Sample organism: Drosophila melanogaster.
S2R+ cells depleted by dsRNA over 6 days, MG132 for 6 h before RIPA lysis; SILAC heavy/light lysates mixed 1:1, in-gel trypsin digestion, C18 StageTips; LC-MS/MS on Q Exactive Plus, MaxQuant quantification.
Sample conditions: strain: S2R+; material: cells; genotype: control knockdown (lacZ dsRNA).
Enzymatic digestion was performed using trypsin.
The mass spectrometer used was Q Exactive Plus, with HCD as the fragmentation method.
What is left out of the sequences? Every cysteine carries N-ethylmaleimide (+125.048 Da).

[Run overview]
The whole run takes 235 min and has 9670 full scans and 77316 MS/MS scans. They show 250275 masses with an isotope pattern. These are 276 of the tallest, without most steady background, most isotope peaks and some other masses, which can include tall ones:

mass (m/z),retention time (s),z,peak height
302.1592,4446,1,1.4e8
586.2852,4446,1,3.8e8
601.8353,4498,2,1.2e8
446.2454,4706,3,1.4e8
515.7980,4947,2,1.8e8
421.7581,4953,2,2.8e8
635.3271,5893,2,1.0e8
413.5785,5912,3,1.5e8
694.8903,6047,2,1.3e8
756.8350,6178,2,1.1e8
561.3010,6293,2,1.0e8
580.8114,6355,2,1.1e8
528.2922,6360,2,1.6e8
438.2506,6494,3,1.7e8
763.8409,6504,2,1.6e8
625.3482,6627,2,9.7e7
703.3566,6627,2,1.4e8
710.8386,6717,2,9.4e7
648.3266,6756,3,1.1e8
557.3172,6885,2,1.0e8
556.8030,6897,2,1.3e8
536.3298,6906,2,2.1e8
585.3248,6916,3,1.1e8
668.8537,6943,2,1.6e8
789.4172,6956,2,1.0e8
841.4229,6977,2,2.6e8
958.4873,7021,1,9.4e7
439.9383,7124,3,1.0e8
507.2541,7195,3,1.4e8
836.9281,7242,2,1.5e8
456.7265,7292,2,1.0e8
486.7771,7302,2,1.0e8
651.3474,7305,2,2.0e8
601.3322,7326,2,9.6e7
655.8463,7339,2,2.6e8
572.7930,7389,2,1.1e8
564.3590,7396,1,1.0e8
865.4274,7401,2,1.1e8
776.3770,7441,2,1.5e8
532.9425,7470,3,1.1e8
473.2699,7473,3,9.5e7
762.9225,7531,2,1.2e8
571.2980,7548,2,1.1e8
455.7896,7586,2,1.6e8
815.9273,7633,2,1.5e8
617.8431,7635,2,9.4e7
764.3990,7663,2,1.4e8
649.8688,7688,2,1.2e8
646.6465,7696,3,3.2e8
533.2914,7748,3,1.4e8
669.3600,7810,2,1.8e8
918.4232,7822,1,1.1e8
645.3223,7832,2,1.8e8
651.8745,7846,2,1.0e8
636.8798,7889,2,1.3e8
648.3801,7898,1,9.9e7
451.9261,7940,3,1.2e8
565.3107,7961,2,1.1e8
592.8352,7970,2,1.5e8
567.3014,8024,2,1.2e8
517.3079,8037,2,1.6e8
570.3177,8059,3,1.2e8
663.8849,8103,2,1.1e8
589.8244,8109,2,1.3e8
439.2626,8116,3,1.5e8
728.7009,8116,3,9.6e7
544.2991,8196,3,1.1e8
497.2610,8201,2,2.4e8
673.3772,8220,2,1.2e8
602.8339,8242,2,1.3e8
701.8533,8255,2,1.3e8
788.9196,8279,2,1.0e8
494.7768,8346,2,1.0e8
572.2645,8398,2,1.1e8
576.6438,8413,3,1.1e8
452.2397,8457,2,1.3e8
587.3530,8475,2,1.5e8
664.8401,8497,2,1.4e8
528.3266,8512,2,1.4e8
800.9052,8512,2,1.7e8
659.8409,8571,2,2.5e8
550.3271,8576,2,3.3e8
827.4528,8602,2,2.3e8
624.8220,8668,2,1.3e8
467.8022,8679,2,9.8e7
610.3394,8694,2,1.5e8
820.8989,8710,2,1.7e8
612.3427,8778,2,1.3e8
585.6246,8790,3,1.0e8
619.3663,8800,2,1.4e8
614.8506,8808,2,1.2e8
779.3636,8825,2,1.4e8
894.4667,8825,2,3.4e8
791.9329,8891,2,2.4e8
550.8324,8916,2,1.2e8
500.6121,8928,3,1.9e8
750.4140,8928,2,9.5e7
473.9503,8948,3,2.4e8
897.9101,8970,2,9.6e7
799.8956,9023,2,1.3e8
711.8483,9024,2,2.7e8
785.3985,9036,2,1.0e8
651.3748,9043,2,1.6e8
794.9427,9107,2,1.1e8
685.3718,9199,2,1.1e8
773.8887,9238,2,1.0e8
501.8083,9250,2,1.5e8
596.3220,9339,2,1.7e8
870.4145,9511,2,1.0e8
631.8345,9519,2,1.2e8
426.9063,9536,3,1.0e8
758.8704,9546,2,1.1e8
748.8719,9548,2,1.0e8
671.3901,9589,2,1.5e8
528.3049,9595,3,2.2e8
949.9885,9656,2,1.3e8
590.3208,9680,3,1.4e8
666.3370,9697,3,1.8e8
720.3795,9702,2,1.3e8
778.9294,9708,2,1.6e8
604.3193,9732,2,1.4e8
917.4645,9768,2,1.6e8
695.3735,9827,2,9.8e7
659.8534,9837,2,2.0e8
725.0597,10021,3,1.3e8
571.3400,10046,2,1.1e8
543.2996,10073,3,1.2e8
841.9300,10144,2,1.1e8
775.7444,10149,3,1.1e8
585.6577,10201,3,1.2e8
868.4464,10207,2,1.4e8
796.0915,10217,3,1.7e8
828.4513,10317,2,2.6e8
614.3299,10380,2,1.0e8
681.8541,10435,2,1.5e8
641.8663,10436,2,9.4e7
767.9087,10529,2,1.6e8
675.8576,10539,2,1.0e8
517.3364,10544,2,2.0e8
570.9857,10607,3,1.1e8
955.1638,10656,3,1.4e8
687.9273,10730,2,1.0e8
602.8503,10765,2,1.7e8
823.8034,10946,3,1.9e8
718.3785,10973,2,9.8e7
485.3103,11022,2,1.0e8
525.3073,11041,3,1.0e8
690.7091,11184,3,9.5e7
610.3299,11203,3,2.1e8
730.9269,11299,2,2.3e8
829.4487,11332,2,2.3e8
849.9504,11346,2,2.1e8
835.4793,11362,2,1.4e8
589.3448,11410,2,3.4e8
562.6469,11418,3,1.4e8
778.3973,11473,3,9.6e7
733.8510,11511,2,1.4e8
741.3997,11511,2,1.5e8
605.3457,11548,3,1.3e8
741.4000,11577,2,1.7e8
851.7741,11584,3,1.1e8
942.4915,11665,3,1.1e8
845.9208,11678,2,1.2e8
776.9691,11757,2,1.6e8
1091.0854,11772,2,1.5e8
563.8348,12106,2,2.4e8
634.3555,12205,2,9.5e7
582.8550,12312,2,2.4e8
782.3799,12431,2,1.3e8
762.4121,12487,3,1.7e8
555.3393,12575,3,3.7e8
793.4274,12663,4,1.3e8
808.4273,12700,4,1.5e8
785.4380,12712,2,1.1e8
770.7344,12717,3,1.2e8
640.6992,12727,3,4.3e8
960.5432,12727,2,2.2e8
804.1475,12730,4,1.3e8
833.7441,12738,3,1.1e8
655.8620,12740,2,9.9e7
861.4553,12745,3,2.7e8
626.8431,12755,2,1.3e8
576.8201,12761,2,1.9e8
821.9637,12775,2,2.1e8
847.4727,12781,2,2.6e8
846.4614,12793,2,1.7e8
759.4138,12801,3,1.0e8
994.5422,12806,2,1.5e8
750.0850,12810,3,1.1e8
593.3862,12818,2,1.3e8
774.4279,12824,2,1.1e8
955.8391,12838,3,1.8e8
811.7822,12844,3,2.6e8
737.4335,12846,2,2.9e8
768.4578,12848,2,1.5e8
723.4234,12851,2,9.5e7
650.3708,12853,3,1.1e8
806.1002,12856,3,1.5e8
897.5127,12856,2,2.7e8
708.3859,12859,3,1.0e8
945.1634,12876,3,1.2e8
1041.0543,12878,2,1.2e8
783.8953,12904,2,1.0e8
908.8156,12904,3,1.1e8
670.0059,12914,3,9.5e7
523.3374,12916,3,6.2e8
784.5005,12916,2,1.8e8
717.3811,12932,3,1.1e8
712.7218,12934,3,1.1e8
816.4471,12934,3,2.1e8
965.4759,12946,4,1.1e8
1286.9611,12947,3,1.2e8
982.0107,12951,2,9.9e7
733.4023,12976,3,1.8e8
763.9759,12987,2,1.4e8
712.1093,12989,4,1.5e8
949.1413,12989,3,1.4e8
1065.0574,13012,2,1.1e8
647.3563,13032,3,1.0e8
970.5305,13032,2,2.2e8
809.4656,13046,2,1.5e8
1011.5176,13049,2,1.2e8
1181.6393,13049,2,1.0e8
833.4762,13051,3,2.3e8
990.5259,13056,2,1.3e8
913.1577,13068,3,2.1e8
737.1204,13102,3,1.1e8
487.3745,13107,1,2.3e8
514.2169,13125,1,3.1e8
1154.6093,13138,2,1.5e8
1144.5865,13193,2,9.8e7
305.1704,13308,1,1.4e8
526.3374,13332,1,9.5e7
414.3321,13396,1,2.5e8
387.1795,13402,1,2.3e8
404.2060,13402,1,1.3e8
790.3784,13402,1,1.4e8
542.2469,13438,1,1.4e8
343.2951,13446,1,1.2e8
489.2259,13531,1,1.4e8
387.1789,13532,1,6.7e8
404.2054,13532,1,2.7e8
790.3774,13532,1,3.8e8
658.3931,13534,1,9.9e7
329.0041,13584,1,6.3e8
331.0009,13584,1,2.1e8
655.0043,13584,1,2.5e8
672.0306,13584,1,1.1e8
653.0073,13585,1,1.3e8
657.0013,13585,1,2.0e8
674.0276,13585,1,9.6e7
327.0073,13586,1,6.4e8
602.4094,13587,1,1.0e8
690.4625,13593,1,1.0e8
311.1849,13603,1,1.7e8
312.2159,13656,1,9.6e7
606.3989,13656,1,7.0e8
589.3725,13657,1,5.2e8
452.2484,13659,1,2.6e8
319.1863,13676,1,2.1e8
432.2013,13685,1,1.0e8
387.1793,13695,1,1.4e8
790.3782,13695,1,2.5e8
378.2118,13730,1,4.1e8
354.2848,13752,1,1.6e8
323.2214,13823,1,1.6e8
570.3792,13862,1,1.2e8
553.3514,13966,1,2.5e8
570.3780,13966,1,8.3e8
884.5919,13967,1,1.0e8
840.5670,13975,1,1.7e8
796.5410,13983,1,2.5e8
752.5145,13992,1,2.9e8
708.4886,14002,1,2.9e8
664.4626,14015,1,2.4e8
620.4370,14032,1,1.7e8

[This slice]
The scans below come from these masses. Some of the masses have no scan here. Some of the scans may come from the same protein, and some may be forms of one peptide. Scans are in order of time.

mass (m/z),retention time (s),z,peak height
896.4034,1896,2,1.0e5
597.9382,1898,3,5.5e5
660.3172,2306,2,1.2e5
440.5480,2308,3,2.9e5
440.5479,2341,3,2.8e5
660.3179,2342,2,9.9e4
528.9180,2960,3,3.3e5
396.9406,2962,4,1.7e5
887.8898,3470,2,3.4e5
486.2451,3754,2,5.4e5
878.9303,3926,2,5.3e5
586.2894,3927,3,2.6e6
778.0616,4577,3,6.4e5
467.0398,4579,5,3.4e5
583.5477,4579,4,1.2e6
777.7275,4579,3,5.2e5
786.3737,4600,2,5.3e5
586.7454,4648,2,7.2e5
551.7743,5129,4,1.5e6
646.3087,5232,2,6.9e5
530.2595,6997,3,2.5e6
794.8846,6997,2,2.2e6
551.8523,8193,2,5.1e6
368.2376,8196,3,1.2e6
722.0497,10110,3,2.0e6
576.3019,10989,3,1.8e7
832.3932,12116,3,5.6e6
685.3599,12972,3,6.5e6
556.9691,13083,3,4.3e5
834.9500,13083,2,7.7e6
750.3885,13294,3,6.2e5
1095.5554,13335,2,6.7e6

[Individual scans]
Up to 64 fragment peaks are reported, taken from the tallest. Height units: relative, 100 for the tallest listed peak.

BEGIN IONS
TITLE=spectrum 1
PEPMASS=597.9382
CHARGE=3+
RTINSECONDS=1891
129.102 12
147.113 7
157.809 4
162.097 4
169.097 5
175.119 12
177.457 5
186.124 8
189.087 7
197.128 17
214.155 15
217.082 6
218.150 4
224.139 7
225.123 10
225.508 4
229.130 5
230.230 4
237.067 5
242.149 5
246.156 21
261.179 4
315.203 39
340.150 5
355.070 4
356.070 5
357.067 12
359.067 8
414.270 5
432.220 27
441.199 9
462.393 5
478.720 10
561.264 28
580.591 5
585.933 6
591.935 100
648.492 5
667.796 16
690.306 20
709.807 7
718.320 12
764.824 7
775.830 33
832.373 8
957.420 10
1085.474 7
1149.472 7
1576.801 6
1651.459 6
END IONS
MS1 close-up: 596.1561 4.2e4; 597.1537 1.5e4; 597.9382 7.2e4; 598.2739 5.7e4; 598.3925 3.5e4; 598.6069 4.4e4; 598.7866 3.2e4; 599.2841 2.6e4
Labelled peaks: y1 +R (175.12), y2 +A (246.16), y4 +GE (432.22), y5 +E (561.26), y6 +E (690.31), y10 (1149.47), y12^2+ +GK (667.80), y13^2+ +T (718.32), y14^2+ +D (775.83), y15^2+ +L (832.37), b2 +QL (242.15), y2-17 (229.13), y13-17^2+ (709.81), b2-18 (224.14), b2-17 (225.12), b3-17 (340.15), b4-17 (441.20), b9-17 (957.42), b9-18^2+ (478.72), b10-17 (1085.47), b14-18^2+ (764.82), a2 (214.16), prec-18^3+ (591.94), internal-GK (186.12), internal-DT-28 (189.09), internal-DT (217.08)
ID: QLDTGKSEDQEEGEAR
Reliability: 0.99

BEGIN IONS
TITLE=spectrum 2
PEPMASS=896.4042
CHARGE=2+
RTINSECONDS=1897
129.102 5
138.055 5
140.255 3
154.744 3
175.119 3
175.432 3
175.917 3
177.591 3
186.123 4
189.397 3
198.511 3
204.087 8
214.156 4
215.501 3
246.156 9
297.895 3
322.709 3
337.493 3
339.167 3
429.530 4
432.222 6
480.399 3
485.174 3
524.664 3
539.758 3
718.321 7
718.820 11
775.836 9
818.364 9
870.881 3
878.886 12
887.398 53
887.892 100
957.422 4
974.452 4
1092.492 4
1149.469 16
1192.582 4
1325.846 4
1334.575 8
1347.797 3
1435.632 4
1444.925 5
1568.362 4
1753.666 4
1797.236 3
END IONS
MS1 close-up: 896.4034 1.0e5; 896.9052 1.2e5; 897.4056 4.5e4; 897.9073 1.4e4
Same neutral mass as scan 1, at another charge and at about the same time. Recurring here: that scan's y1, y2, y4, y10, y13^2+ and y14^2+.
Labelled peaks: y1 +R (175.12), y2 +A (246.16), y4 +GE (432.22), y7 +QEE (818.36), y10 +SED (1149.47), y12 +GK (1334.58), y13 +T (1435.63), y13^2+ (718.32), y14^2+ +D (775.84), b9 (974.45), b3-18 (339.17), b9-17 (957.42), a2 (214.16), prec-18^2+ (887.40), prec-17^2+ (887.89), internal-GK (186.12), y13^2+ isotope (718.82)
ID: QLDTGKSEDQEEGEAR
Reliability: 0.99

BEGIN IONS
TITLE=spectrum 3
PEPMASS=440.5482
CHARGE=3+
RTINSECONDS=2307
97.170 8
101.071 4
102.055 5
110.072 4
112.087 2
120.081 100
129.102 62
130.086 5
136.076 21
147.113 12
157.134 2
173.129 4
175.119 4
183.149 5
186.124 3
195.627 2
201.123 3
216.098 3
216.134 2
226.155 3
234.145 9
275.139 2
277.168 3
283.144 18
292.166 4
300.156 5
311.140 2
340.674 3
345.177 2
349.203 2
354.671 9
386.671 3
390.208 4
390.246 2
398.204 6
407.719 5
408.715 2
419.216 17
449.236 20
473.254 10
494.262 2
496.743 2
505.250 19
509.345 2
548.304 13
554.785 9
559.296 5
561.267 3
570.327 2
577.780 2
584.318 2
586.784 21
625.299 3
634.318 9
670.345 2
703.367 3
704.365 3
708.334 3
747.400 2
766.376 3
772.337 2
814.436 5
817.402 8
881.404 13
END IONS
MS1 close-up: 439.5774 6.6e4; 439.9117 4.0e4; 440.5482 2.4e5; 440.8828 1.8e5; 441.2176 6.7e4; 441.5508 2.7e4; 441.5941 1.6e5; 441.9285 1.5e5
Labelled peaks: y1 +K (147.11), y2 +S (234.15), y4 +SQ (449.24), y5 +V (548.30), y7 +AM[+15.9949] (766.38), y8 +D (881.40), y9^2+ +K (505.25), y10^2+ +Y (586.78), b2 +FY (311.14), b5 +KDA (625.30), b6 +M[+15.9949] (772.34), b6^2+ (386.67), y1-18 (129.10), y1-17 (130.09), y2-18 (216.13), y3-17 (345.18), y8-64 (817.40), y9-64^2+ (473.25), y9-17^2+ (496.74), y10-64^2+ (554.79), y10-18^2+ (577.78), b6-64 (708.33), a2 (283.14), prec-64^3+ (419.22), internal-SQ (216.10), internal-YK (292.17), Q immonium (101.07), F immonium (120.08), Y immonium (136.08)
ID: FYKDAM[+15.9949]VSQSK
Reliability: 0.99
Probable co-eluting peptide: AKADIAIEDSKR [z=3] - y1 (175.12), y3 (390.25), b6 (570.33), y5 (634.32), y6 (747.40)

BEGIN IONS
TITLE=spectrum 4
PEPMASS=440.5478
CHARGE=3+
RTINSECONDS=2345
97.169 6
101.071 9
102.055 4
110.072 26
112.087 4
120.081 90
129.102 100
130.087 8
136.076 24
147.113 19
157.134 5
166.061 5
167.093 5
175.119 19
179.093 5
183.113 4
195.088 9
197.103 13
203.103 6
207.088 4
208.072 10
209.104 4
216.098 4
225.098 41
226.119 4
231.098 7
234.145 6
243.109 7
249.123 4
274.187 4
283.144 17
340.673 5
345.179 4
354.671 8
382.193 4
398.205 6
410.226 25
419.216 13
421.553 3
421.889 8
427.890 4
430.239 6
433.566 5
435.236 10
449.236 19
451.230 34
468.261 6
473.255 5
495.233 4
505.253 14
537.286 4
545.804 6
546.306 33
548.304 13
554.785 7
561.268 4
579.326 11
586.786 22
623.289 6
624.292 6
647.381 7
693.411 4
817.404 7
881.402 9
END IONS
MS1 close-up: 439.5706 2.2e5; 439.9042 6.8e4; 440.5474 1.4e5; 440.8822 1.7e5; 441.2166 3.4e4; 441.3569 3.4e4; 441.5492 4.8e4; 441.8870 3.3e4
Same precursor as scan 3. Shared peaks include that scan's y1, y2, y4, y5, y8, y9^2+ and y10^2+.
Labelled peaks: y1 +K (147.11), y2 +S (234.15), y4 +SQ (449.24), y5 +V (548.30), y8 +DAM[+15.9949] (881.40), y9^2+ +K (505.25), y10^2+ +Y (586.79), y1-18 (129.10), y1-17 (130.09), y3-17 (345.18), y8-64 (817.40), y9-64^2+ (473.26), y10-64^2+ (554.79), a2 (283.14), prec-64^3+ (419.22), Q immonium (101.07), F immonium (120.08), Y immonium (136.08)
ID: FYKDAM[+15.9949]VSQSK
Reliability: 0.99

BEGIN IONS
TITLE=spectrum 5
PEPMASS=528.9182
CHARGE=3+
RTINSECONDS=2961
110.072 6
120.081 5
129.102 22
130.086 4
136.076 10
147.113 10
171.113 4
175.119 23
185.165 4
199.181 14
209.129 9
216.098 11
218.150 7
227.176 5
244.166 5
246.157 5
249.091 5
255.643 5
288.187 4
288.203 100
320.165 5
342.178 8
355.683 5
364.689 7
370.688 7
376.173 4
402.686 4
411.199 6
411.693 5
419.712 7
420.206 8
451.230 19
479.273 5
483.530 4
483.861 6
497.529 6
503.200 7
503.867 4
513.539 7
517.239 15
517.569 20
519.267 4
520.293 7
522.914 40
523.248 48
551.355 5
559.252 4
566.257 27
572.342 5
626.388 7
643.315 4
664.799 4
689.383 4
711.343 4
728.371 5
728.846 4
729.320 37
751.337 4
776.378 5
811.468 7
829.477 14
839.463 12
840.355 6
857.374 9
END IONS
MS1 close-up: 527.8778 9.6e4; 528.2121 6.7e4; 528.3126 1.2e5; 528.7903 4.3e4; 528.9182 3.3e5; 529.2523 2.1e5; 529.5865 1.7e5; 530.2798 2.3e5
Labelled peaks: y1 +R (175.12), y3 +FE (451.23), y4 +D (566.26), y5 +Y (729.32), y6 +Q (857.37), y10^2+ (664.80), y11^2+ +K (728.85), b6 (728.37), b6^2+ (364.69), y6-17 (840.36), b2-18^2+ (120.08), b4-18^2+ (255.64), b5-18^2+ (320.17), b6-17 (711.34), b6-18^2+ (355.68), b7-18^2+ (419.71), b7-17^2+ (420.21), b9-17^2+ (559.25), prec-18^3+ (522.91), prec-17^3+ (523.25), Y immonium (136.08)
ID: QKRDEAQYDFER
Reliability: 0.99

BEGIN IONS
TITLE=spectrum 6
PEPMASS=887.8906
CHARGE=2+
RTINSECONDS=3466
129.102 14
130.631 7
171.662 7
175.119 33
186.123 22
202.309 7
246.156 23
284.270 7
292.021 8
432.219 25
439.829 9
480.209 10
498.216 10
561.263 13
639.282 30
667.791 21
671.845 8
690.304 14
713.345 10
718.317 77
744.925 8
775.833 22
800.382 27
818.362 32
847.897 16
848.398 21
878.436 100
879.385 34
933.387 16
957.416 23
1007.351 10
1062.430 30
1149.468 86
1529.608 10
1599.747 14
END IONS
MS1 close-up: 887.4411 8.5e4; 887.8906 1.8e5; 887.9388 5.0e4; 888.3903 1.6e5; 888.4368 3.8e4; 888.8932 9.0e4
Relative to scan 1, this peptide measures about 17.03 Da lighter. The peaks in common include that scan's y2, y4, y5, y6, y10, y12^2+, y13^2+ and y14^2+.
Labelled peaks: y1 +R (175.12), y2 +A (246.16), y4 +GE (432.22), y5 +E (561.26), y6 +E (690.30), y7 +Q (818.36), y8 +D (933.39), y9 +E (1062.43), y10 +S (1149.47), y11^2+ +K (639.28), y12^2+ +G (667.79), y13^2+ +T (718.32), y14^2+ +D (775.83), b5 (498.22), b7 +KS (713.35), b9 +ED (957.42), b14 (1529.61), b5-18 (480.21), internal-GK (186.12)
ID: [-17.0265]-QLDTGKSEDQEEGEAR
Reliability: 0.99

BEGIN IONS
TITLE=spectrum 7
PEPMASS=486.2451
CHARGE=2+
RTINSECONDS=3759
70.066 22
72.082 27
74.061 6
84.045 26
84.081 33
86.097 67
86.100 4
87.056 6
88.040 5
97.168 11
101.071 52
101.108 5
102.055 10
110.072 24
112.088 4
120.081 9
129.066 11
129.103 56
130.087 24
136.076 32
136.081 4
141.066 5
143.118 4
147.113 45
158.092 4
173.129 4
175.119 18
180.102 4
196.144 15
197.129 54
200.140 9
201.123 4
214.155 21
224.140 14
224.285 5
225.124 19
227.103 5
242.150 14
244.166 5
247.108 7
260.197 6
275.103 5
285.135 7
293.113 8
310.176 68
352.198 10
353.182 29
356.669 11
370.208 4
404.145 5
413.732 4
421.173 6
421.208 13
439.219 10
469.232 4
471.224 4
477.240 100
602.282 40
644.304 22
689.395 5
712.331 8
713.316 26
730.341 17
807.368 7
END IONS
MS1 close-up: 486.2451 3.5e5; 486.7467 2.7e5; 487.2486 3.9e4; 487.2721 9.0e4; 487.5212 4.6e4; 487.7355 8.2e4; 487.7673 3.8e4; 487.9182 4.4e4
Labelled peaks: y1 +K (147.11), y2 +Y (310.18), y3 +E (439.22), y4 +Y (602.28), y5 +Q (730.34), b2 +QL (242.15), b3 +Q (370.21), y1-18 (129.10), y1-17 (130.09), y3-18 (421.21), y5-18 (712.33), y5-17 (713.32), y5-18^2+ (356.67), b2-18 (224.14), b2-17 (225.12), b3-18 (352.20), b3-17 (353.18), b5-18 (644.30), b6-18 (807.37), a1 (101.07), a2 (214.16), prec-18^2+ (477.24), internal-YE-18 (275.10), internal-YE (293.11), internal-QYE (421.17), E-18 immonium (84.05), K-17 immonium (84.08), L/I immonium (86.10), K immonium (101.11), E immonium (102.06), Y immonium (136.08)
ID: QLQYEYK
Reliability: 0.99

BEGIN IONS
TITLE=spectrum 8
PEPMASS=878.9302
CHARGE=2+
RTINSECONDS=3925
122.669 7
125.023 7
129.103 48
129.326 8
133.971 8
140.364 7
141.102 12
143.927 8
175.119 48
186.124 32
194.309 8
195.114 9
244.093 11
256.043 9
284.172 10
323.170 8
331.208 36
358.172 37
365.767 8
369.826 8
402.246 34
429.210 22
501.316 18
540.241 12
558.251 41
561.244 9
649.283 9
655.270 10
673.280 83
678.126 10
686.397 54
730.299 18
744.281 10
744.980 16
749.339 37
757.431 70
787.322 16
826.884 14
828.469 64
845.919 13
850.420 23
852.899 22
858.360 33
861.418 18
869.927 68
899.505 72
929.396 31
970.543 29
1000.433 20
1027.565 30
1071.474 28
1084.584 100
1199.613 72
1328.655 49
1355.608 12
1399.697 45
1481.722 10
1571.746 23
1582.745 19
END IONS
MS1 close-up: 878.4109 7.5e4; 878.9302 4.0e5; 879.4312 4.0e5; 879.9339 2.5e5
Labelled peaks: y1 +R (175.12), y3 +GV (331.21), y4 +A (402.25), y5 +V (501.32), y7 +GQ (686.40), y8 +A (757.43), y9 +A (828.47), y10 +A (899.51), y11 +A (970.54), y12 +G (1027.57), y13 +G (1084.58), y14 +D (1199.61), y15 +E (1328.66), y16 +A (1399.70), y18 +GD (1571.75), y19^2+ +K (850.42), b2 +GK (186.12), b4 +GD (358.17), b5 +A (429.21), b6 +E (558.25), b7 +D (673.28), b8 +G (730.30), b9 +G (787.32), b10 +A (858.36), b11 +A (929.40), b12 +A (1000.43), b13 +A (1071.47), b16 +GQV (1355.61), b19 +AGV (1582.75), b6-18 (540.24), b7-18 (655.27), prec-18^2+ (869.93), internal-GDA (244.09)
ID: GKGDAEDGGAAAAGQVAGVR
Reliability: 0.99

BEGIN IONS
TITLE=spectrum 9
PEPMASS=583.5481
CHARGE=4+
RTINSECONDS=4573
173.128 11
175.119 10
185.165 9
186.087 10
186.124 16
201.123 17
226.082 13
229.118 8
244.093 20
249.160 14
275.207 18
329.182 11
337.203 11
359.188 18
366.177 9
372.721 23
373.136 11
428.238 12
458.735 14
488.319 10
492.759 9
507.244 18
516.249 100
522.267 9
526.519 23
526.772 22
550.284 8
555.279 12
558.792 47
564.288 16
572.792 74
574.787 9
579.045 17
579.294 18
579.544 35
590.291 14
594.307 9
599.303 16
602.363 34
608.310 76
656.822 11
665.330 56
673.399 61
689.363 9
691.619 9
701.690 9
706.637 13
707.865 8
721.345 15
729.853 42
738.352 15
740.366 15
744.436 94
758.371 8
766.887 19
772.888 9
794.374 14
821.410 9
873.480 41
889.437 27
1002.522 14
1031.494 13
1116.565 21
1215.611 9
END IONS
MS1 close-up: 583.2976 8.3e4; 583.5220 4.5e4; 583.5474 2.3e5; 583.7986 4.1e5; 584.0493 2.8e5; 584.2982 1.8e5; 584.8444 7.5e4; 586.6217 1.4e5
Labelled peaks: y2 +KK (275.21), y4 +NV (488.32), y5 +N (602.36), y6 +A (673.40), y6^2+ (337.20), y7 +A (744.44), y7^2+ (372.72), y8 +E (873.48), y9 +E (1002.52), y10 +N (1116.57), y10^2+ (558.79), y11^2+ +A (594.31), y13^2+ +NL (707.87), y19^3+ (701.69), y19^4+ (526.52), y20^4+ +D (555.28), b2 +ID (229.12), b3 +H (366.18), b6^2+ +TLH (359.19), b9 +AEN (1031.49), b9^2+ (516.25), b10^2+ +L (572.79), b11 +A (1215.61), b11^2+ (608.31), b12^2+ +N (665.33), b13^2+ +E (729.85), b14^2+ +E (794.37), y8-18^2+ (428.24), y9-18^2+ (492.76), b9-18^2+ (507.24), b11-18^2+ (599.30), b12-17^2+ (656.82), b13-17^2+ (721.35), a2 (201.12), prec-18^4+ (579.05), prec-17^4+ (579.29), internal-AN (186.09), internal-EN-18 (226.08), internal-EN (244.09), internal-NEE (373.14), y19^4+ isotope (526.77), prec-17^4+ isotope (579.54)
ID: IDHTLHAENLANEEAANNVKK
Reliability: 0.99

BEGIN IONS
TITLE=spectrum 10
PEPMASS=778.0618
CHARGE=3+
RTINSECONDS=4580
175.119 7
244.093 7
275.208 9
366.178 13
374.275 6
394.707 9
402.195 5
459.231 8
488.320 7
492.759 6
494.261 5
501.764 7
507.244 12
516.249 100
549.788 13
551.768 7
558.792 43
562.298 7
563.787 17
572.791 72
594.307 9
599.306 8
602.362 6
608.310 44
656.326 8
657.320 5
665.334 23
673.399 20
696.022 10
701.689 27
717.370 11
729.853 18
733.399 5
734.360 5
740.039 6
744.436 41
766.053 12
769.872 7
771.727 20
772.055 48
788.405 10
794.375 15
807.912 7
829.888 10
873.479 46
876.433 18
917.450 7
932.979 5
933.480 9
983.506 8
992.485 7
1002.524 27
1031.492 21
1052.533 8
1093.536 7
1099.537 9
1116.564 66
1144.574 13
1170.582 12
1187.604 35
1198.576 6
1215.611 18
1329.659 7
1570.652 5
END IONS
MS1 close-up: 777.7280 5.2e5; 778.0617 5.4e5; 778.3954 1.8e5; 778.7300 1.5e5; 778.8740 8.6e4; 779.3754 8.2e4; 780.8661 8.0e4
Labelled peaks: y2 +KK (275.21), y3 +V (374.28), y4 +N (488.32), y5 +N (602.36), y6 +A (673.40), y7 +A (744.44), y8 +E (873.48), y9 +E (1002.52), y9^2+ (501.76), y10 +N (1116.56), y10^2+ (558.79), y11 +A (1187.60), y11^2+ (594.31), y15^2+ (807.91), y16^2+ +H (876.43), y17^2+ +L (932.98), y18^2+ +T (983.51), y19^3+ +H (701.69), y20^3+ +D (740.04), b3 +IDH (366.18), b6 +TLH (717.37), b7 +A (788.41), b7^2+ (394.71), b8 +E (917.45), b8^2+ (459.23), b9 +N (1031.49), b9^2+ (516.25), b10 +L (1144.57), b10^2+ (572.79), b11 +A (1215.61), b11^2+ (608.31), b12 +N (1329.66), b12^2+ (665.33), b13^2+ +E (729.85), b14^2+ +E (794.38), b15^2+ +A (829.89), y9-18^2+ (492.76), y10-17 (1099.54), y11-17 (1170.58), b5-18 (562.30), b9-18^2+ (507.24), b10-18^2+ (563.79), b11-17 (1198.58), b11-18^2+ (599.31), b12-18^2+ (656.33), prec-18^3+ (771.73), prec-17^3+ (772.06), internal-EN (244.09), y17^2+ isotope (933.48)
ID: IDHTLHAENLANEEAANNVKK with an M+1 precursor
Reliability: 0.99

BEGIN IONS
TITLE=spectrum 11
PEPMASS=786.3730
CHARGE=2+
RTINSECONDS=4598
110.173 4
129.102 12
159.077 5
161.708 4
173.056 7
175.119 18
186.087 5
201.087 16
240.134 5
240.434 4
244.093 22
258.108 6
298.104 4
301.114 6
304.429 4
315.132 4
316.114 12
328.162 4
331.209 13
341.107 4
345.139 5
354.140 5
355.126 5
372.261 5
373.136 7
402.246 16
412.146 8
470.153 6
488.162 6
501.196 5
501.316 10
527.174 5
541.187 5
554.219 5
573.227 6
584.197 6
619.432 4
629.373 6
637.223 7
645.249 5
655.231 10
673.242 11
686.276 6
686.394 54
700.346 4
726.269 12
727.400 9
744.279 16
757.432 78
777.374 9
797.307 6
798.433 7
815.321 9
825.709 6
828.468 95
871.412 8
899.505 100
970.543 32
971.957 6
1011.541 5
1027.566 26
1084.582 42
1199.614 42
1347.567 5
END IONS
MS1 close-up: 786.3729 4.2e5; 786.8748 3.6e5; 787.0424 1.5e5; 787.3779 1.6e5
Compared with scan 8, the neutral mass is about 185.11 Da lighter. Shared peaks include scan 8's y7, y8, y9, y10, y11, y12, y13 and y14. Moved by the same mass: that scan's b4 to 173.06 (b2 here), b5 to 244.09 (b3 here), b6 to 373.14 (b4 here), b7 to 488.16 (b5 here), b10 to 673.24 (b8 here).
Labelled peaks: y1 +R (175.12), y3 +GV (331.21), y4 +A (402.25), y5 +V (501.32), y6 +Q (629.37), y7 +G (686.39), y8 +A (757.43), y9 +A (828.47), y10 +A (899.51), y11 +A (970.54), y12 +G (1027.57), y13 +G (1084.58), y14 +D (1199.61), y16^2+ +AE (700.35), b2 +GD (173.06), b3 +A (244.09), b4 +E (373.14), b5 +D (488.16), b8 +GGA (673.24), b9 +A (744.28), b10 +A (815.32), b4-18 (355.13), b5-18 (470.15), b6-18 (527.17), b7-18 (584.20), b8-18 (655.23), b9-18 (726.27), b10-18 (797.31), a4 (345.14), a8 (645.25), prec-18^2+ (777.37), internal-GQ (186.09), internal-AE (201.09), internal-DAE-18 (298.10), internal-DGGA (301.11), internal-DAE (316.11), internal-AAGQ (328.16)
ID: GDAEDGGAAAAGQVAGVR
Reliability: 0.99

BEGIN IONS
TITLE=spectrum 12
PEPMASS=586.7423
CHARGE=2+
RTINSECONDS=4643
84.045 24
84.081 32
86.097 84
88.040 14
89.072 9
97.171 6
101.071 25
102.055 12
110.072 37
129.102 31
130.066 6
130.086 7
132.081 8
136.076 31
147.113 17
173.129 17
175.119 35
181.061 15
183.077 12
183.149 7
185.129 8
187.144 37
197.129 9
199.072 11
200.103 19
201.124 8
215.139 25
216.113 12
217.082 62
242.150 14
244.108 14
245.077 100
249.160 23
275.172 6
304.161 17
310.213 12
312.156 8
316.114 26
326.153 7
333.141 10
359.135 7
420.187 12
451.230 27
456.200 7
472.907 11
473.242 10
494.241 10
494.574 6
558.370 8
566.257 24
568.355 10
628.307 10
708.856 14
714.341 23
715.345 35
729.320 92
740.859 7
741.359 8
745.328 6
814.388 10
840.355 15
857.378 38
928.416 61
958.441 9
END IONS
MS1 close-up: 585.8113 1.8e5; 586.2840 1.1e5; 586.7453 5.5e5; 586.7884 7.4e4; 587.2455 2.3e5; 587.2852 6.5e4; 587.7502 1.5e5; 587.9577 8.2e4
Relative to scan 5, this peptide measures about 412.26 Da lighter. Recurring here: that scan's y1, y3, y4, y5 and y6. Moved by the same mass: that scan's b6 to 316.11 (b3 here).
Labelled peaks: y1 +R (175.12), y2 +E (304.16), y3 +F (451.23), y4 +D (566.26), y5 +Y (729.32), y6 +Q (857.38), y7 +A (928.42), b2 +DE (245.08), b3 +A (316.11), y6-17 (840.36), y6-18^2+ (420.19), y7-17^2+ (456.20), a1 (88.04), a2 (217.08), internal-AQ (200.10), E-18 immonium (84.05), Q immonium (101.07), E immonium (102.06), Y immonium (136.08)
ID: DEAQYDFER
Reliability: 0.90

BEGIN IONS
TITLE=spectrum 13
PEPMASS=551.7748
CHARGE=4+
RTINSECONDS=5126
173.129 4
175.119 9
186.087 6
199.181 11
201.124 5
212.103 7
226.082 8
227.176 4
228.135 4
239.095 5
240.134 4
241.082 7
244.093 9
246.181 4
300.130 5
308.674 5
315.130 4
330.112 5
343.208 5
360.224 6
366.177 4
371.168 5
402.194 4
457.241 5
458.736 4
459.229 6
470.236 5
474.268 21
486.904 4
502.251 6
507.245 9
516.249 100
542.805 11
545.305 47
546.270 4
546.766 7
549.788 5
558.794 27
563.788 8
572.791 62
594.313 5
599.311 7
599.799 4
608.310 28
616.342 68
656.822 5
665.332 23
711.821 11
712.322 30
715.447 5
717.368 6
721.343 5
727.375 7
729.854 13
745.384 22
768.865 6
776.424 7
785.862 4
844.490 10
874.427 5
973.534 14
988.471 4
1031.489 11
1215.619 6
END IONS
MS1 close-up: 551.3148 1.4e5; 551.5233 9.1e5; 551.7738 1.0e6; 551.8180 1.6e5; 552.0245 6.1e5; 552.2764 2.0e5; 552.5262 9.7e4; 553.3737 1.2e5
Labelled peaks: y2 +VK (246.18), y3 +N (360.22), y4 +N (474.27), y5 +A (545.31), y6 +A (616.34), y6^2+ (308.67), y7 +E (745.38), y8 +E (874.43), y9 +N (988.47), b3 +IDH (366.18), b6 +TLH (717.37), b8^2+ +AE (459.23), b9 +N (1031.49), b9^2+ (516.25), b10^2+ +L (572.79), b11 +A (1215.62), b11^2+ (608.31), b12^2+ +N (665.33), b13^2+ +E (729.85), b13^3+ (486.90), y4-17 (457.24), y6-17 (599.31), y7-18 (727.38), b9-18^2+ (507.25), b10-18^2+ (563.79), b11-17^2+ (599.80), b12-17^2+ (656.82), b13-17^2+ (721.34), b14-17^2+ (785.86), a2 (201.12), internal-AN (186.09), internal-EN-18 (226.08), internal-NL (228.14), internal-EN (244.09), internal-ANN (300.13), internal-AEN (315.13), internal-AANN (371.17)
ID: IDHTLHAENLANEEAANNVK with an M+1 precursor
Reliability: 0.99

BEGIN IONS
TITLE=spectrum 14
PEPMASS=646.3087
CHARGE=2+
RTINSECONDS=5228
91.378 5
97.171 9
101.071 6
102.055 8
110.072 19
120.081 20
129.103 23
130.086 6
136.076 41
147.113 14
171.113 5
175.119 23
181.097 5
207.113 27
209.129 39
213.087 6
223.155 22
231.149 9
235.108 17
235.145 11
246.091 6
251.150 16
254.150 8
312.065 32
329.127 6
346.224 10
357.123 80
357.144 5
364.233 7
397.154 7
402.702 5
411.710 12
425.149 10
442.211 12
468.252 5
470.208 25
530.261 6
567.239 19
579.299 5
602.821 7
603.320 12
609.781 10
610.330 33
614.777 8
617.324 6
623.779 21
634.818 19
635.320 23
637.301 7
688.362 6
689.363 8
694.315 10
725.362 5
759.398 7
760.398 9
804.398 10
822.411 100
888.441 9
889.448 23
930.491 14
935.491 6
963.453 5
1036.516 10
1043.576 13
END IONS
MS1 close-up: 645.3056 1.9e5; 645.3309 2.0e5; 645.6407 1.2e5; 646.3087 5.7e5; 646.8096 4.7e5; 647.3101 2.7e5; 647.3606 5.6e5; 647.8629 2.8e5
Labelled peaks: y1 +K (147.11), y5 (610.33), y6 +D (725.36), y7 +P (822.41), y7^2+ (411.71), y8 +L (935.49), y8^2+ (468.25), b2 +CQ (357.12), b3 +L (470.21), y1-18 (129.10), y1-17 (130.09), y7-18 (804.40), y7-18^2+ (402.70), a2 (329.13), a3 (442.21), prec-18^2+ (637.30), Q immonium (101.07), Y immonium (136.08)
ID: CQLPDGSYRK
Reliability: 0.99

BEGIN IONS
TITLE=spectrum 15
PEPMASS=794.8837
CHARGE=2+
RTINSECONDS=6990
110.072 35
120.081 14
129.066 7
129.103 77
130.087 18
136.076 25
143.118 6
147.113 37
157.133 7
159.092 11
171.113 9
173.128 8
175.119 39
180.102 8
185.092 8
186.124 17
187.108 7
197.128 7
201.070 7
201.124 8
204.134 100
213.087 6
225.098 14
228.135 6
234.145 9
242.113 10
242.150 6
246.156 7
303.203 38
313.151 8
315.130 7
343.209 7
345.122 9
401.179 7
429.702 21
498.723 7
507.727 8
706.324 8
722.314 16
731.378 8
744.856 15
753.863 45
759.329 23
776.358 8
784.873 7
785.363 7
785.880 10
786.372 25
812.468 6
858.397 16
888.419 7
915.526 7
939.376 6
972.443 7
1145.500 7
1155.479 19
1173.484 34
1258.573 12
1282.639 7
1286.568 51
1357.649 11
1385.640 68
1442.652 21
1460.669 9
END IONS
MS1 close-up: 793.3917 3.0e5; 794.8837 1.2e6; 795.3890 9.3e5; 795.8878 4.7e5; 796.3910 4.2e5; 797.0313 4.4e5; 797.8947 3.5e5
Labelled peaks: y1 +K (147.11), y2 +G (204.13), y3 +V (303.20), y6 +CSL (731.38), b3 +RDE (401.18), b7 (759.33), b8 +V (858.40), b8^2+ (429.70), b10 +CS (1173.48), b11 +L (1286.57), b12 +V (1385.64), b13 +G (1442.65), y1-18 (129.10), y1-17 (130.09), y2-18 (186.12), y2-17 (187.11), b10-18 (1155.48), a11 (1258.57), a12 (1357.65), prec-18^2+ (785.88), prec-17^2+ (786.37), internal-SL-28 (173.13), internal-SL (201.12)
ID: RDEATGEVCSLVGK
Reliability: 0.99

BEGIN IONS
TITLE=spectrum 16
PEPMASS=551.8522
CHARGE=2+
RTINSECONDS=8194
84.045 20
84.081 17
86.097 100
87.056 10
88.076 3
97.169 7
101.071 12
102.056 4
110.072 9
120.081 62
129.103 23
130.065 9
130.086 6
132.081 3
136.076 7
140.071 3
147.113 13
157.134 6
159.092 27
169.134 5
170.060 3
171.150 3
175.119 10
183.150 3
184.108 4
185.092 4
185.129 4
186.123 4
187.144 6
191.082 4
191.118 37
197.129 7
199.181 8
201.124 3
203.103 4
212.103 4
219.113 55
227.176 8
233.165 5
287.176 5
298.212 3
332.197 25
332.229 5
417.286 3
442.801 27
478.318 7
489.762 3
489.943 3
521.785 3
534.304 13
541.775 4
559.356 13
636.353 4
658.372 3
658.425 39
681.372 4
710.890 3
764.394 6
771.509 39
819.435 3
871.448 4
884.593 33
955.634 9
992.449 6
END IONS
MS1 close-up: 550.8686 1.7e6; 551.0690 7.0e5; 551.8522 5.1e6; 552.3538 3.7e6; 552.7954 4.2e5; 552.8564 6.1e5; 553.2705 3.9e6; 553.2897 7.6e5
Labelled peaks: y1 +K (147.11), y3 +GK (332.23), y5 +NL (559.36), y6 +V (658.43), y7 +L (771.51), y8 +L (884.59), y8^2+ (442.80), y9 +A (955.63), y9^2+ (478.32), b2 +FA (219.11), b3 +L (332.20), y1-18 (129.10), y1-17 (130.09), a2 (191.12), internal-AL-28 (157.13), internal-AL (185.13), internal-GK (186.12), internal-LL-28 (199.18), internal-LL (227.18), internal-ALL (298.21), K-17 immonium (84.08), L/I immonium (86.10), N immonium (87.06), F immonium (120.08)
ID: FALLVNLGKK
Reliability: 0.99

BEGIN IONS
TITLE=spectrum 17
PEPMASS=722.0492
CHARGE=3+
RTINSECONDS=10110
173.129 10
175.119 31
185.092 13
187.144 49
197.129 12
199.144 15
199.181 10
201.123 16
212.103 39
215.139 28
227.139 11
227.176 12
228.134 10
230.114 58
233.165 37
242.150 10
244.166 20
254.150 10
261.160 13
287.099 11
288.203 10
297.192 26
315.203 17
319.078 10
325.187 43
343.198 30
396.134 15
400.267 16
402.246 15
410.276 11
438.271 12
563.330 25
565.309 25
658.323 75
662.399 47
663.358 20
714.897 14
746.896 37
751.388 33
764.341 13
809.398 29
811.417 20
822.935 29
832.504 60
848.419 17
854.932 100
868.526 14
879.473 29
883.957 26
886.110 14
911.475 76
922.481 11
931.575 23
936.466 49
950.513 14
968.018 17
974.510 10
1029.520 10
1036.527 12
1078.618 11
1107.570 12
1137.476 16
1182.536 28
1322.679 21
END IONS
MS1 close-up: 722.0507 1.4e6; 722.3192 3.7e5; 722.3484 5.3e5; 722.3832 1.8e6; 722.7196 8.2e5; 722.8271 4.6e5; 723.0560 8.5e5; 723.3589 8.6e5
Labelled peaks: y2 +PK (244.17), y3 +R (400.27), y4 +Y (563.33), y5 +V (662.40), y7 +GI (832.50), y8 +V (931.58), y9 +M[+15.9949] (1078.62), y11 +DE (1322.68), y13^2+ +GI (746.90), y14^2+ +E (811.42), y15^2+ +S (854.93), y16^2+ +L (911.48), y17^2+ +L (968.02), b3 +GAT (230.11), b4 +L (343.20), y2-17 (227.14), y13-64^2+ (714.90), y15-64^2+ (822.94), y16-64^2+ (879.47), b3-18 (212.10), b4-18 (325.19), b5-18 (438.27), a4 (315.20), internal-LS-28 (173.13), internal-TL-28 (187.14), internal-TL-18 (197.13), internal-LL-28 (199.18), internal-LS (201.12), internal-TL (215.14), internal-LL (227.18)
ID: GATLLSEGIDEM[+15.9949]VGIVYRPK
Reliability: 0.99

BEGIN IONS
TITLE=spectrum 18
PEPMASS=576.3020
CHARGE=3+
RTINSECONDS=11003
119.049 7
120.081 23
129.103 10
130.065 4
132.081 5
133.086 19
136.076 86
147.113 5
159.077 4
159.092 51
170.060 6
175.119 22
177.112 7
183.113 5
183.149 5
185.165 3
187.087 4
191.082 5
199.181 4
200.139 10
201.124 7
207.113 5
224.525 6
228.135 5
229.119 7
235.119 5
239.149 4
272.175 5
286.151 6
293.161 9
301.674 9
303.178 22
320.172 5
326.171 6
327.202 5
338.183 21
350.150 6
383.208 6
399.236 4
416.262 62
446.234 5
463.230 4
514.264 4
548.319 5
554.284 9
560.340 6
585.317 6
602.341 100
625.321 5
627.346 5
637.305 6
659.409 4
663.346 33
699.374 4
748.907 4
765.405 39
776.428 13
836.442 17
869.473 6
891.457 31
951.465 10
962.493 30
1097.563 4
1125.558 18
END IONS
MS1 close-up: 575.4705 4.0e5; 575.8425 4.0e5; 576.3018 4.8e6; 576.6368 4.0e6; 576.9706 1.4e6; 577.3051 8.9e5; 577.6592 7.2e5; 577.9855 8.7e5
Labelled peaks: y1 +R (175.12), y2 +Q (303.18), y3 +L (416.26), y4 +W (602.34), y4^2+ (301.67), y5 +Y (765.41), y5^2+ (383.21), y6 +A (836.44), y7 +D (951.47), b2 +SL (201.12), b3 +H (338.18), b5 +PL (548.32), b6 +D (663.35), b7 +I (776.43), b8 +D (891.46), b8^2+ (446.23), b9 +A (962.49), b10 +Y (1125.56), y2-17 (286.15), y3-17 (399.24), y4-17 (585.32), y4-17^2+ (293.16), b2-18 (183.11), b3-18 (320.17), a10 (1097.56), internal-LD (229.12), internal-HP (235.12), internal-PLD (326.17), internal-YW (350.15), internal-HPLD (463.23), internal-PLDID (554.28), internal-PLDIDA (625.32), Y immonium (136.08), W immonium (159.09)
ID: SLHPLDIDAYWLQR
Reliability: 0.99

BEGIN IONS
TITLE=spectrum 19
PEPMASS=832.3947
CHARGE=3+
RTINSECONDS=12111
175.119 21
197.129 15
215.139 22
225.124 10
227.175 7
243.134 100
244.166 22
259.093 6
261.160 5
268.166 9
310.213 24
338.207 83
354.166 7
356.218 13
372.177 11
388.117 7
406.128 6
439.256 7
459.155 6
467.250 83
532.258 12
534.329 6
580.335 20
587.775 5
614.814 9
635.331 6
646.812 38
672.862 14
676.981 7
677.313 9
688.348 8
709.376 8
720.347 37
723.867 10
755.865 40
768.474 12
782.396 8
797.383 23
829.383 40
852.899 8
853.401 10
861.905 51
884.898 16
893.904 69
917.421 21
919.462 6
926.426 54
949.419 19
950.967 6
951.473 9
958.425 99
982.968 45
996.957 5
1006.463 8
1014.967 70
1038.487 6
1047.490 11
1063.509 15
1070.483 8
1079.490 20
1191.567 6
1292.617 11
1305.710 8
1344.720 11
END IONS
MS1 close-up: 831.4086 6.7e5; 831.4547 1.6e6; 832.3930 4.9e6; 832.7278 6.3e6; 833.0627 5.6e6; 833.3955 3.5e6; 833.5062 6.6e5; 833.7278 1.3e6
Labelled peaks: y1 +R (175.12), y5 (635.33), y6 +F (782.40), y7 +H (919.46), y9 +GS (1063.51), y9^2+ (532.26), y10 +Q (1191.57), y11 +T (1292.62), y11^2+ (646.81), y12^2+ +F (720.35), y13^2+ +A (755.87), y14^2+ +M[+15.9949] (829.38), y15^2+ +E (893.90), y16^2+ +E (958.43), y17^2+ +L (1014.97), y18^2+ +E (1079.49), b2 +[-17.0265]-QL (225.12), b3 +L (338.21), b4 +E (467.25), b5 +L (580.34), b6 +E (709.38), y10-17^2+ (587.78), y11-64^2+ (614.81), y12-64^2+ (688.35), y13-64^2+ (723.87), y14-64^2+ (797.38), y15-64^2+ (861.91), y15-18^2+ (884.90), y16-64^2+ (926.43), y16-18^2+ (949.42), y17-64^2+ (982.97), y17-17^2+ (1006.46), y18-64^2+ (1047.49), y18-18^2+ (1070.48), b9-18 (1038.49), a2 (197.13), a3 (310.21), a4 (439.26), internal-LE-28 (215.14), internal-LL (227.18), internal-LE (243.13), internal-EE (259.09), internal-ELE-18 (354.17), internal-LLE (356.22), internal-ELE (372.18), internal-EEM[+15.9949]-18 (388.12), internal-EEM[+15.9949] (406.13)
ID: [-17.0265]-QLLELEEM[+15.9949]AFTQGSHFM[+15.9949]ANKR
Reliability: 0.99

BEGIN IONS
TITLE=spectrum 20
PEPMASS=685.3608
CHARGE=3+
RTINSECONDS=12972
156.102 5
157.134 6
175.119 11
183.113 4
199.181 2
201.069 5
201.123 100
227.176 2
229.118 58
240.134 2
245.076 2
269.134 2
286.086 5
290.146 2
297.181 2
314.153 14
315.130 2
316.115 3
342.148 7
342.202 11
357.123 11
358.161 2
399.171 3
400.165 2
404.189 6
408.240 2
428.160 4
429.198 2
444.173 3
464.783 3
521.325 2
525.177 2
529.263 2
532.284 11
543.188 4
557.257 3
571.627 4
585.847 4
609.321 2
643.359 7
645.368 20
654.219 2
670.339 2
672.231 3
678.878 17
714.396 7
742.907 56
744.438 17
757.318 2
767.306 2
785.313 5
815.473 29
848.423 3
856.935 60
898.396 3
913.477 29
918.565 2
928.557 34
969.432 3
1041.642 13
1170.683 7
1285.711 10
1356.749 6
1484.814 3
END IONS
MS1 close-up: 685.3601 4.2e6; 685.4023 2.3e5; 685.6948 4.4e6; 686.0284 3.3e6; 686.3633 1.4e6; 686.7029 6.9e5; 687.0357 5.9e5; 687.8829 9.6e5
Labelled peaks: y1 +R (175.12), y2 +D (290.15), y3 +N (404.19), y4 +K (532.28), y5 +L (645.37), y6 +V (744.44), y7 +A (815.47), y7^2+ (408.24), y8 +L (928.56), y8^2+ (464.78), y9 +I (1041.64), y9^2+ (521.33), y10 +E (1170.68), y10^2+ (585.85), y11 +D (1285.71), y11^2+ (643.36), y12 +A (1356.75), y12^2+ (678.88), y13^2+ +A (714.40), y14 +G (1484.81), y14^2+ (742.91), y15^2+ +C (856.94), y15^3+ (571.63), y16^2+ +L (913.48), y16^3+ (609.32), b2 +DI (229.12), b3 +L (342.20), y15-17^2+ (848.42), a2 (201.12), internal-IL-28 (199.18), internal-IL (227.18), internal-DE (245.08), internal-CG (286.09), internal-LC-28 (314.15), internal-GAAD (315.13), internal-ADE (316.12), internal-LC (342.15), internal-CGA (357.12), internal-DEI (358.16), internal-LCG (399.17), internal-CGAA (428.16), internal-ADEI (429.20)
ID: DILCGAADEILAVLKNDR
Reliability: 0.99

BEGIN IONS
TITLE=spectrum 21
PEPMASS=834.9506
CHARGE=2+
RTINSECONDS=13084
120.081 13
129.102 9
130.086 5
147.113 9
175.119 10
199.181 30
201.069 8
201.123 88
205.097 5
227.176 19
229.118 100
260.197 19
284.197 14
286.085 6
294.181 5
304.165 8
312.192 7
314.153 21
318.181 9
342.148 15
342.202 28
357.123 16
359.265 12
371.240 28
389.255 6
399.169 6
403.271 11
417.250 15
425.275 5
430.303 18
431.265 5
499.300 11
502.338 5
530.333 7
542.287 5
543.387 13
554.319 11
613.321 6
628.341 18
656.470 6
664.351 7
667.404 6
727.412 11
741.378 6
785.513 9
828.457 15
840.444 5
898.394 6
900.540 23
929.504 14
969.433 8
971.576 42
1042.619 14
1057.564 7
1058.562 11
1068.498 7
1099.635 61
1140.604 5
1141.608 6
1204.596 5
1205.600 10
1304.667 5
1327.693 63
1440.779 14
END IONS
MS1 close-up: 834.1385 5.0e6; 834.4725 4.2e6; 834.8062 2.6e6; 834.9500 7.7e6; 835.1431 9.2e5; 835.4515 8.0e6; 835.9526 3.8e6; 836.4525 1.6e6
Compared with scan 20, this peptide measures about 385.17 Da lighter. Recurring here: scan 20's b2 and b3. Shifted by that mass: scan 20's y4 to 147.11 (y1 here), y5 to 260.20 (y2 here), y6 to 359.27 (y3 here), y7 to 430.30 (y4 here), y8 to 543.39 (y5 here).
Labelled peaks: y1 +K (147.11), y2 +L (260.20), y3 +V (359.27), y4 +A (430.30), y5 +L (543.39), y6 +I (656.47), y7 +E (785.51), y8 +D (900.54), y9 +A (971.58), y10 +A (1042.62), y11 +G (1099.64), y12 +C (1327.69), y12^2+ (664.35), y13 +L (1440.78), b2 +DI (229.12), b3 +L (342.20), y1-18 (129.10), y1-17 (130.09), a2 (201.12), internal-CG (286.09), internal-LC-28 (314.15), internal-LC (342.15), internal-CGA (357.12), internal-LCG (399.17)
ID: DILCGAADEILAVLK
Reliability: 0.99
Probable co-eluting peptide: IIGFVPTILQIVM[+15.9949]QTTVEQPVR [z=3] - y1 (175.12), b2 (227.18), b3 (284.20), y3 (371.24), b4 (431.27), y4 (499.30), b5 (530.33), y5 (628.34), y6 (727.41), y7 (828.46), y8 (929.50), y9 (1057.56), y10 (1204.60)

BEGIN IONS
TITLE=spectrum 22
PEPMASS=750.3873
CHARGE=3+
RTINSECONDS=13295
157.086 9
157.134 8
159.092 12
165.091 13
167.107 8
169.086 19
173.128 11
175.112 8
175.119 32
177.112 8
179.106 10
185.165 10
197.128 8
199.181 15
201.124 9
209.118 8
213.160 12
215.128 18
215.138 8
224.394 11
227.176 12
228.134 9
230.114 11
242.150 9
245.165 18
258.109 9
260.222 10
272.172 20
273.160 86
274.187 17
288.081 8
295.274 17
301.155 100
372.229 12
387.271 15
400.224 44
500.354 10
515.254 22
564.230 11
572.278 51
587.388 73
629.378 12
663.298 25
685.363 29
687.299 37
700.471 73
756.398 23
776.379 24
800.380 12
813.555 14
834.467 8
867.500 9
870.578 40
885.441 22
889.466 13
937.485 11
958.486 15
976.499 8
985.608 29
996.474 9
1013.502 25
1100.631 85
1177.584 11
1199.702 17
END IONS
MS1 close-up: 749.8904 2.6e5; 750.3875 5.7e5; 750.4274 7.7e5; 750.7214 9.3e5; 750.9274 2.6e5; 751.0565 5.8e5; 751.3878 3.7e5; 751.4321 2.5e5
Labelled peaks: y1 +R (175.12), y2 +P (272.17), y4 +DQ (515.25), y5 +G (572.28), y6 +L (685.36), y7 +A (756.40), y8 +E (885.44), y9 +Q (1013.50), b4 (564.23), b5 +V (663.30), b6 +L (776.38), b7 +L (889.47), b8 +S (976.50), y9-17 (996.47), b8-18 (958.49), internal-ALG (242.15)
ID: [+42.0106]-QTYEVLLSFIQEALGDQPR
Reliability: 0.80
Close rivals: something else (prob. 0.20)

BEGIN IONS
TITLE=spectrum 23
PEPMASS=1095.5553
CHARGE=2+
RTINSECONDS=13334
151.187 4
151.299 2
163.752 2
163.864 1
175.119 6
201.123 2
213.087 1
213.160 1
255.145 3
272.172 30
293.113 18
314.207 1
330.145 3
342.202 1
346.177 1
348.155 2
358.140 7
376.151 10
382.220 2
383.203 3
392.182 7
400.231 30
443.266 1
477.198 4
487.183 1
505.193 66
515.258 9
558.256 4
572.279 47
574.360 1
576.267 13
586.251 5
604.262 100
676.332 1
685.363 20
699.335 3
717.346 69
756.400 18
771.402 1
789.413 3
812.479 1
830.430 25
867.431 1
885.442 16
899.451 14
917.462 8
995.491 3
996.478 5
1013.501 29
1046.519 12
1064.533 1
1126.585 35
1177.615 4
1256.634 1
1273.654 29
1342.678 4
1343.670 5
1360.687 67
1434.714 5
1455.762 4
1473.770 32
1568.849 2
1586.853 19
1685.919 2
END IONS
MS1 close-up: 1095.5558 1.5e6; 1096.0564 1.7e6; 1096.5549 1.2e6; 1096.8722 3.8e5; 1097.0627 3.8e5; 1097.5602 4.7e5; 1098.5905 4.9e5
Labelled peaks: y1 +R (175.12), y2 +P (272.17), y3 +Q (400.23), y4 +D (515.26), y5 +G (572.28), y6 +L (685.36), y7 +A (756.40), y8 +E (885.44), y9 +Q (1013.50), y10 +I (1126.59), y11 +F (1273.65), y12 +S (1360.69), y13 +L (1473.77), y14 +L (1586.85), y15 +V (1685.92), b2 +[-17.0265]-QT (213.09), b3 +Y (376.15), b4 +E (505.19), b5 +V (604.26), b6 +L (717.35), b7 +L (830.43), b8 +S (917.46), b9 +F (1064.53), b10 +I (1177.62), b12 +QE (1434.71), y2-17 (255.15), y3-18 (382.22), y3-17 (383.20), y8-18 (867.43), y9-18 (995.49), y9-17 (996.48), y11-17 (1256.63), y12-18 (1342.68), y12-17 (1343.67), y13-18 (1455.76), y14-18 (1568.85), b3-18 (358.14), b4-18 (487.18), b5-18 (586.25), b6-18 (699.34), b8-18 (899.45), b9-18 (1046.52), a3 (348.16), a4 (477.20), a5 (576.27), internal-LS (201.12), internal-VL (213.16), internal-YE (293.11), internal-LLS (314.21), internal-EVL (342.20), internal-YEV (392.18)
ID: [-17.0265]-QTYEVLLSFIQEALGDQPR
Reliability: 0.99

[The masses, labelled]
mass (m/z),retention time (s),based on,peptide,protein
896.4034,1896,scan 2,QLDTGKSEDQEEGEAR,Brr2
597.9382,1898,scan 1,QLDTGKSEDQEEGEAR,Brr2
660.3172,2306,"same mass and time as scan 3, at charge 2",FYKDAM[+15.9949]VSQSK,Brr2
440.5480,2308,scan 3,FYKDAM[+15.9949]VSQSK,Brr2
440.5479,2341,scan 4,FYKDAM[+15.9949]VSQSK,Brr2
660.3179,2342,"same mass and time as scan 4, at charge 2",FYKDAM[+15.9949]VSQSK,Brr2
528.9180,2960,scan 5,QKRDEAQYDFER,Brr2
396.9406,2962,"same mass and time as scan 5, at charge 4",QKRDEAQYDFER,Brr2
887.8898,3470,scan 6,[-17.0265]-QLDTGKSEDQEEGEAR,Brr2
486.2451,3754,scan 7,QLQYEYK,Brr2
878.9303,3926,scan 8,GKGDAEDGGAAAAGQVAGVR,Brr2
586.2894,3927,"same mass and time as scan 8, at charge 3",GKGDAEDGGAAAAGQVAGVR,Brr2
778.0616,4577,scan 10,IDHTLHAENLANEEAANNVKK with an M+1 precursor,Brr2
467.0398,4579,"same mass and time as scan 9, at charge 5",IDHTLHAENLANEEAANNVKK,Brr2
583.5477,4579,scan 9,IDHTLHAENLANEEAANNVKK,Brr2
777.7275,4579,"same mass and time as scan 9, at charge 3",IDHTLHAENLANEEAANNVKK,Brr2
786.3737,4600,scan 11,GDAEDGGAAAAGQVAGVR,Brr2
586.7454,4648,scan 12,DEAQYDFER,Brr2
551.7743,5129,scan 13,IDHTLHAENLANEEAANNVK with an M+1 precursor,Brr2
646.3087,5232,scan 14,CQLPDGSYRK,Brr2
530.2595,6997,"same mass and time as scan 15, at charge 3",RDEATGEVCSLVGK,Brr2
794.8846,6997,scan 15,RDEATGEVCSLVGK,Brr2
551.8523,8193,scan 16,FALLVNLGKK,Brr2
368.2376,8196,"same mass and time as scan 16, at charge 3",FALLVNLGKK,Brr2
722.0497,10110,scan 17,GATLLSEGIDEM[+15.9949]VGIVYRPK,Brr2
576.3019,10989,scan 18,SLHPLDIDAYWLQR,Brr2
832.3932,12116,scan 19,[-17.0265]-QLLELEEM[+15.9949]AFTQGSHFM[+15.9949]ANKR,Brr2
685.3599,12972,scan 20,DILCGAADEILAVLKNDR,Brr2
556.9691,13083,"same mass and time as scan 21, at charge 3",DILCGAADEILAVLK,Brr2
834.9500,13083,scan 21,DILCGAADEILAVLK,Brr2
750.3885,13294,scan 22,[+42.0106]-QTYEVLLSFIQEALGDQPR (uncertain),"Brr2, if the peptide is right"
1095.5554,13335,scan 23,[-17.0265]-QTYEVLLSFIQEALGDQPR,Brr2

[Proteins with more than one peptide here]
- Scans 1, 2, 3, 4, 5, 6, 7, 8, 9, 10, 11, 12, 13, 14, 15, 16, 17, 18, 19, 20, 21 and 23: 18 peptides of U5 small nuclear ribonucleoprotein 200 kDa helicase (Brr2, Q9VUV9). These scans cover residues 8-14, 33-46, 72-83, 86-105, 111-147, 169-178, 239-259, 262-275, 280-290, 367-382 and 387-437 of its 2142 residues. Scan 22 may belong here too.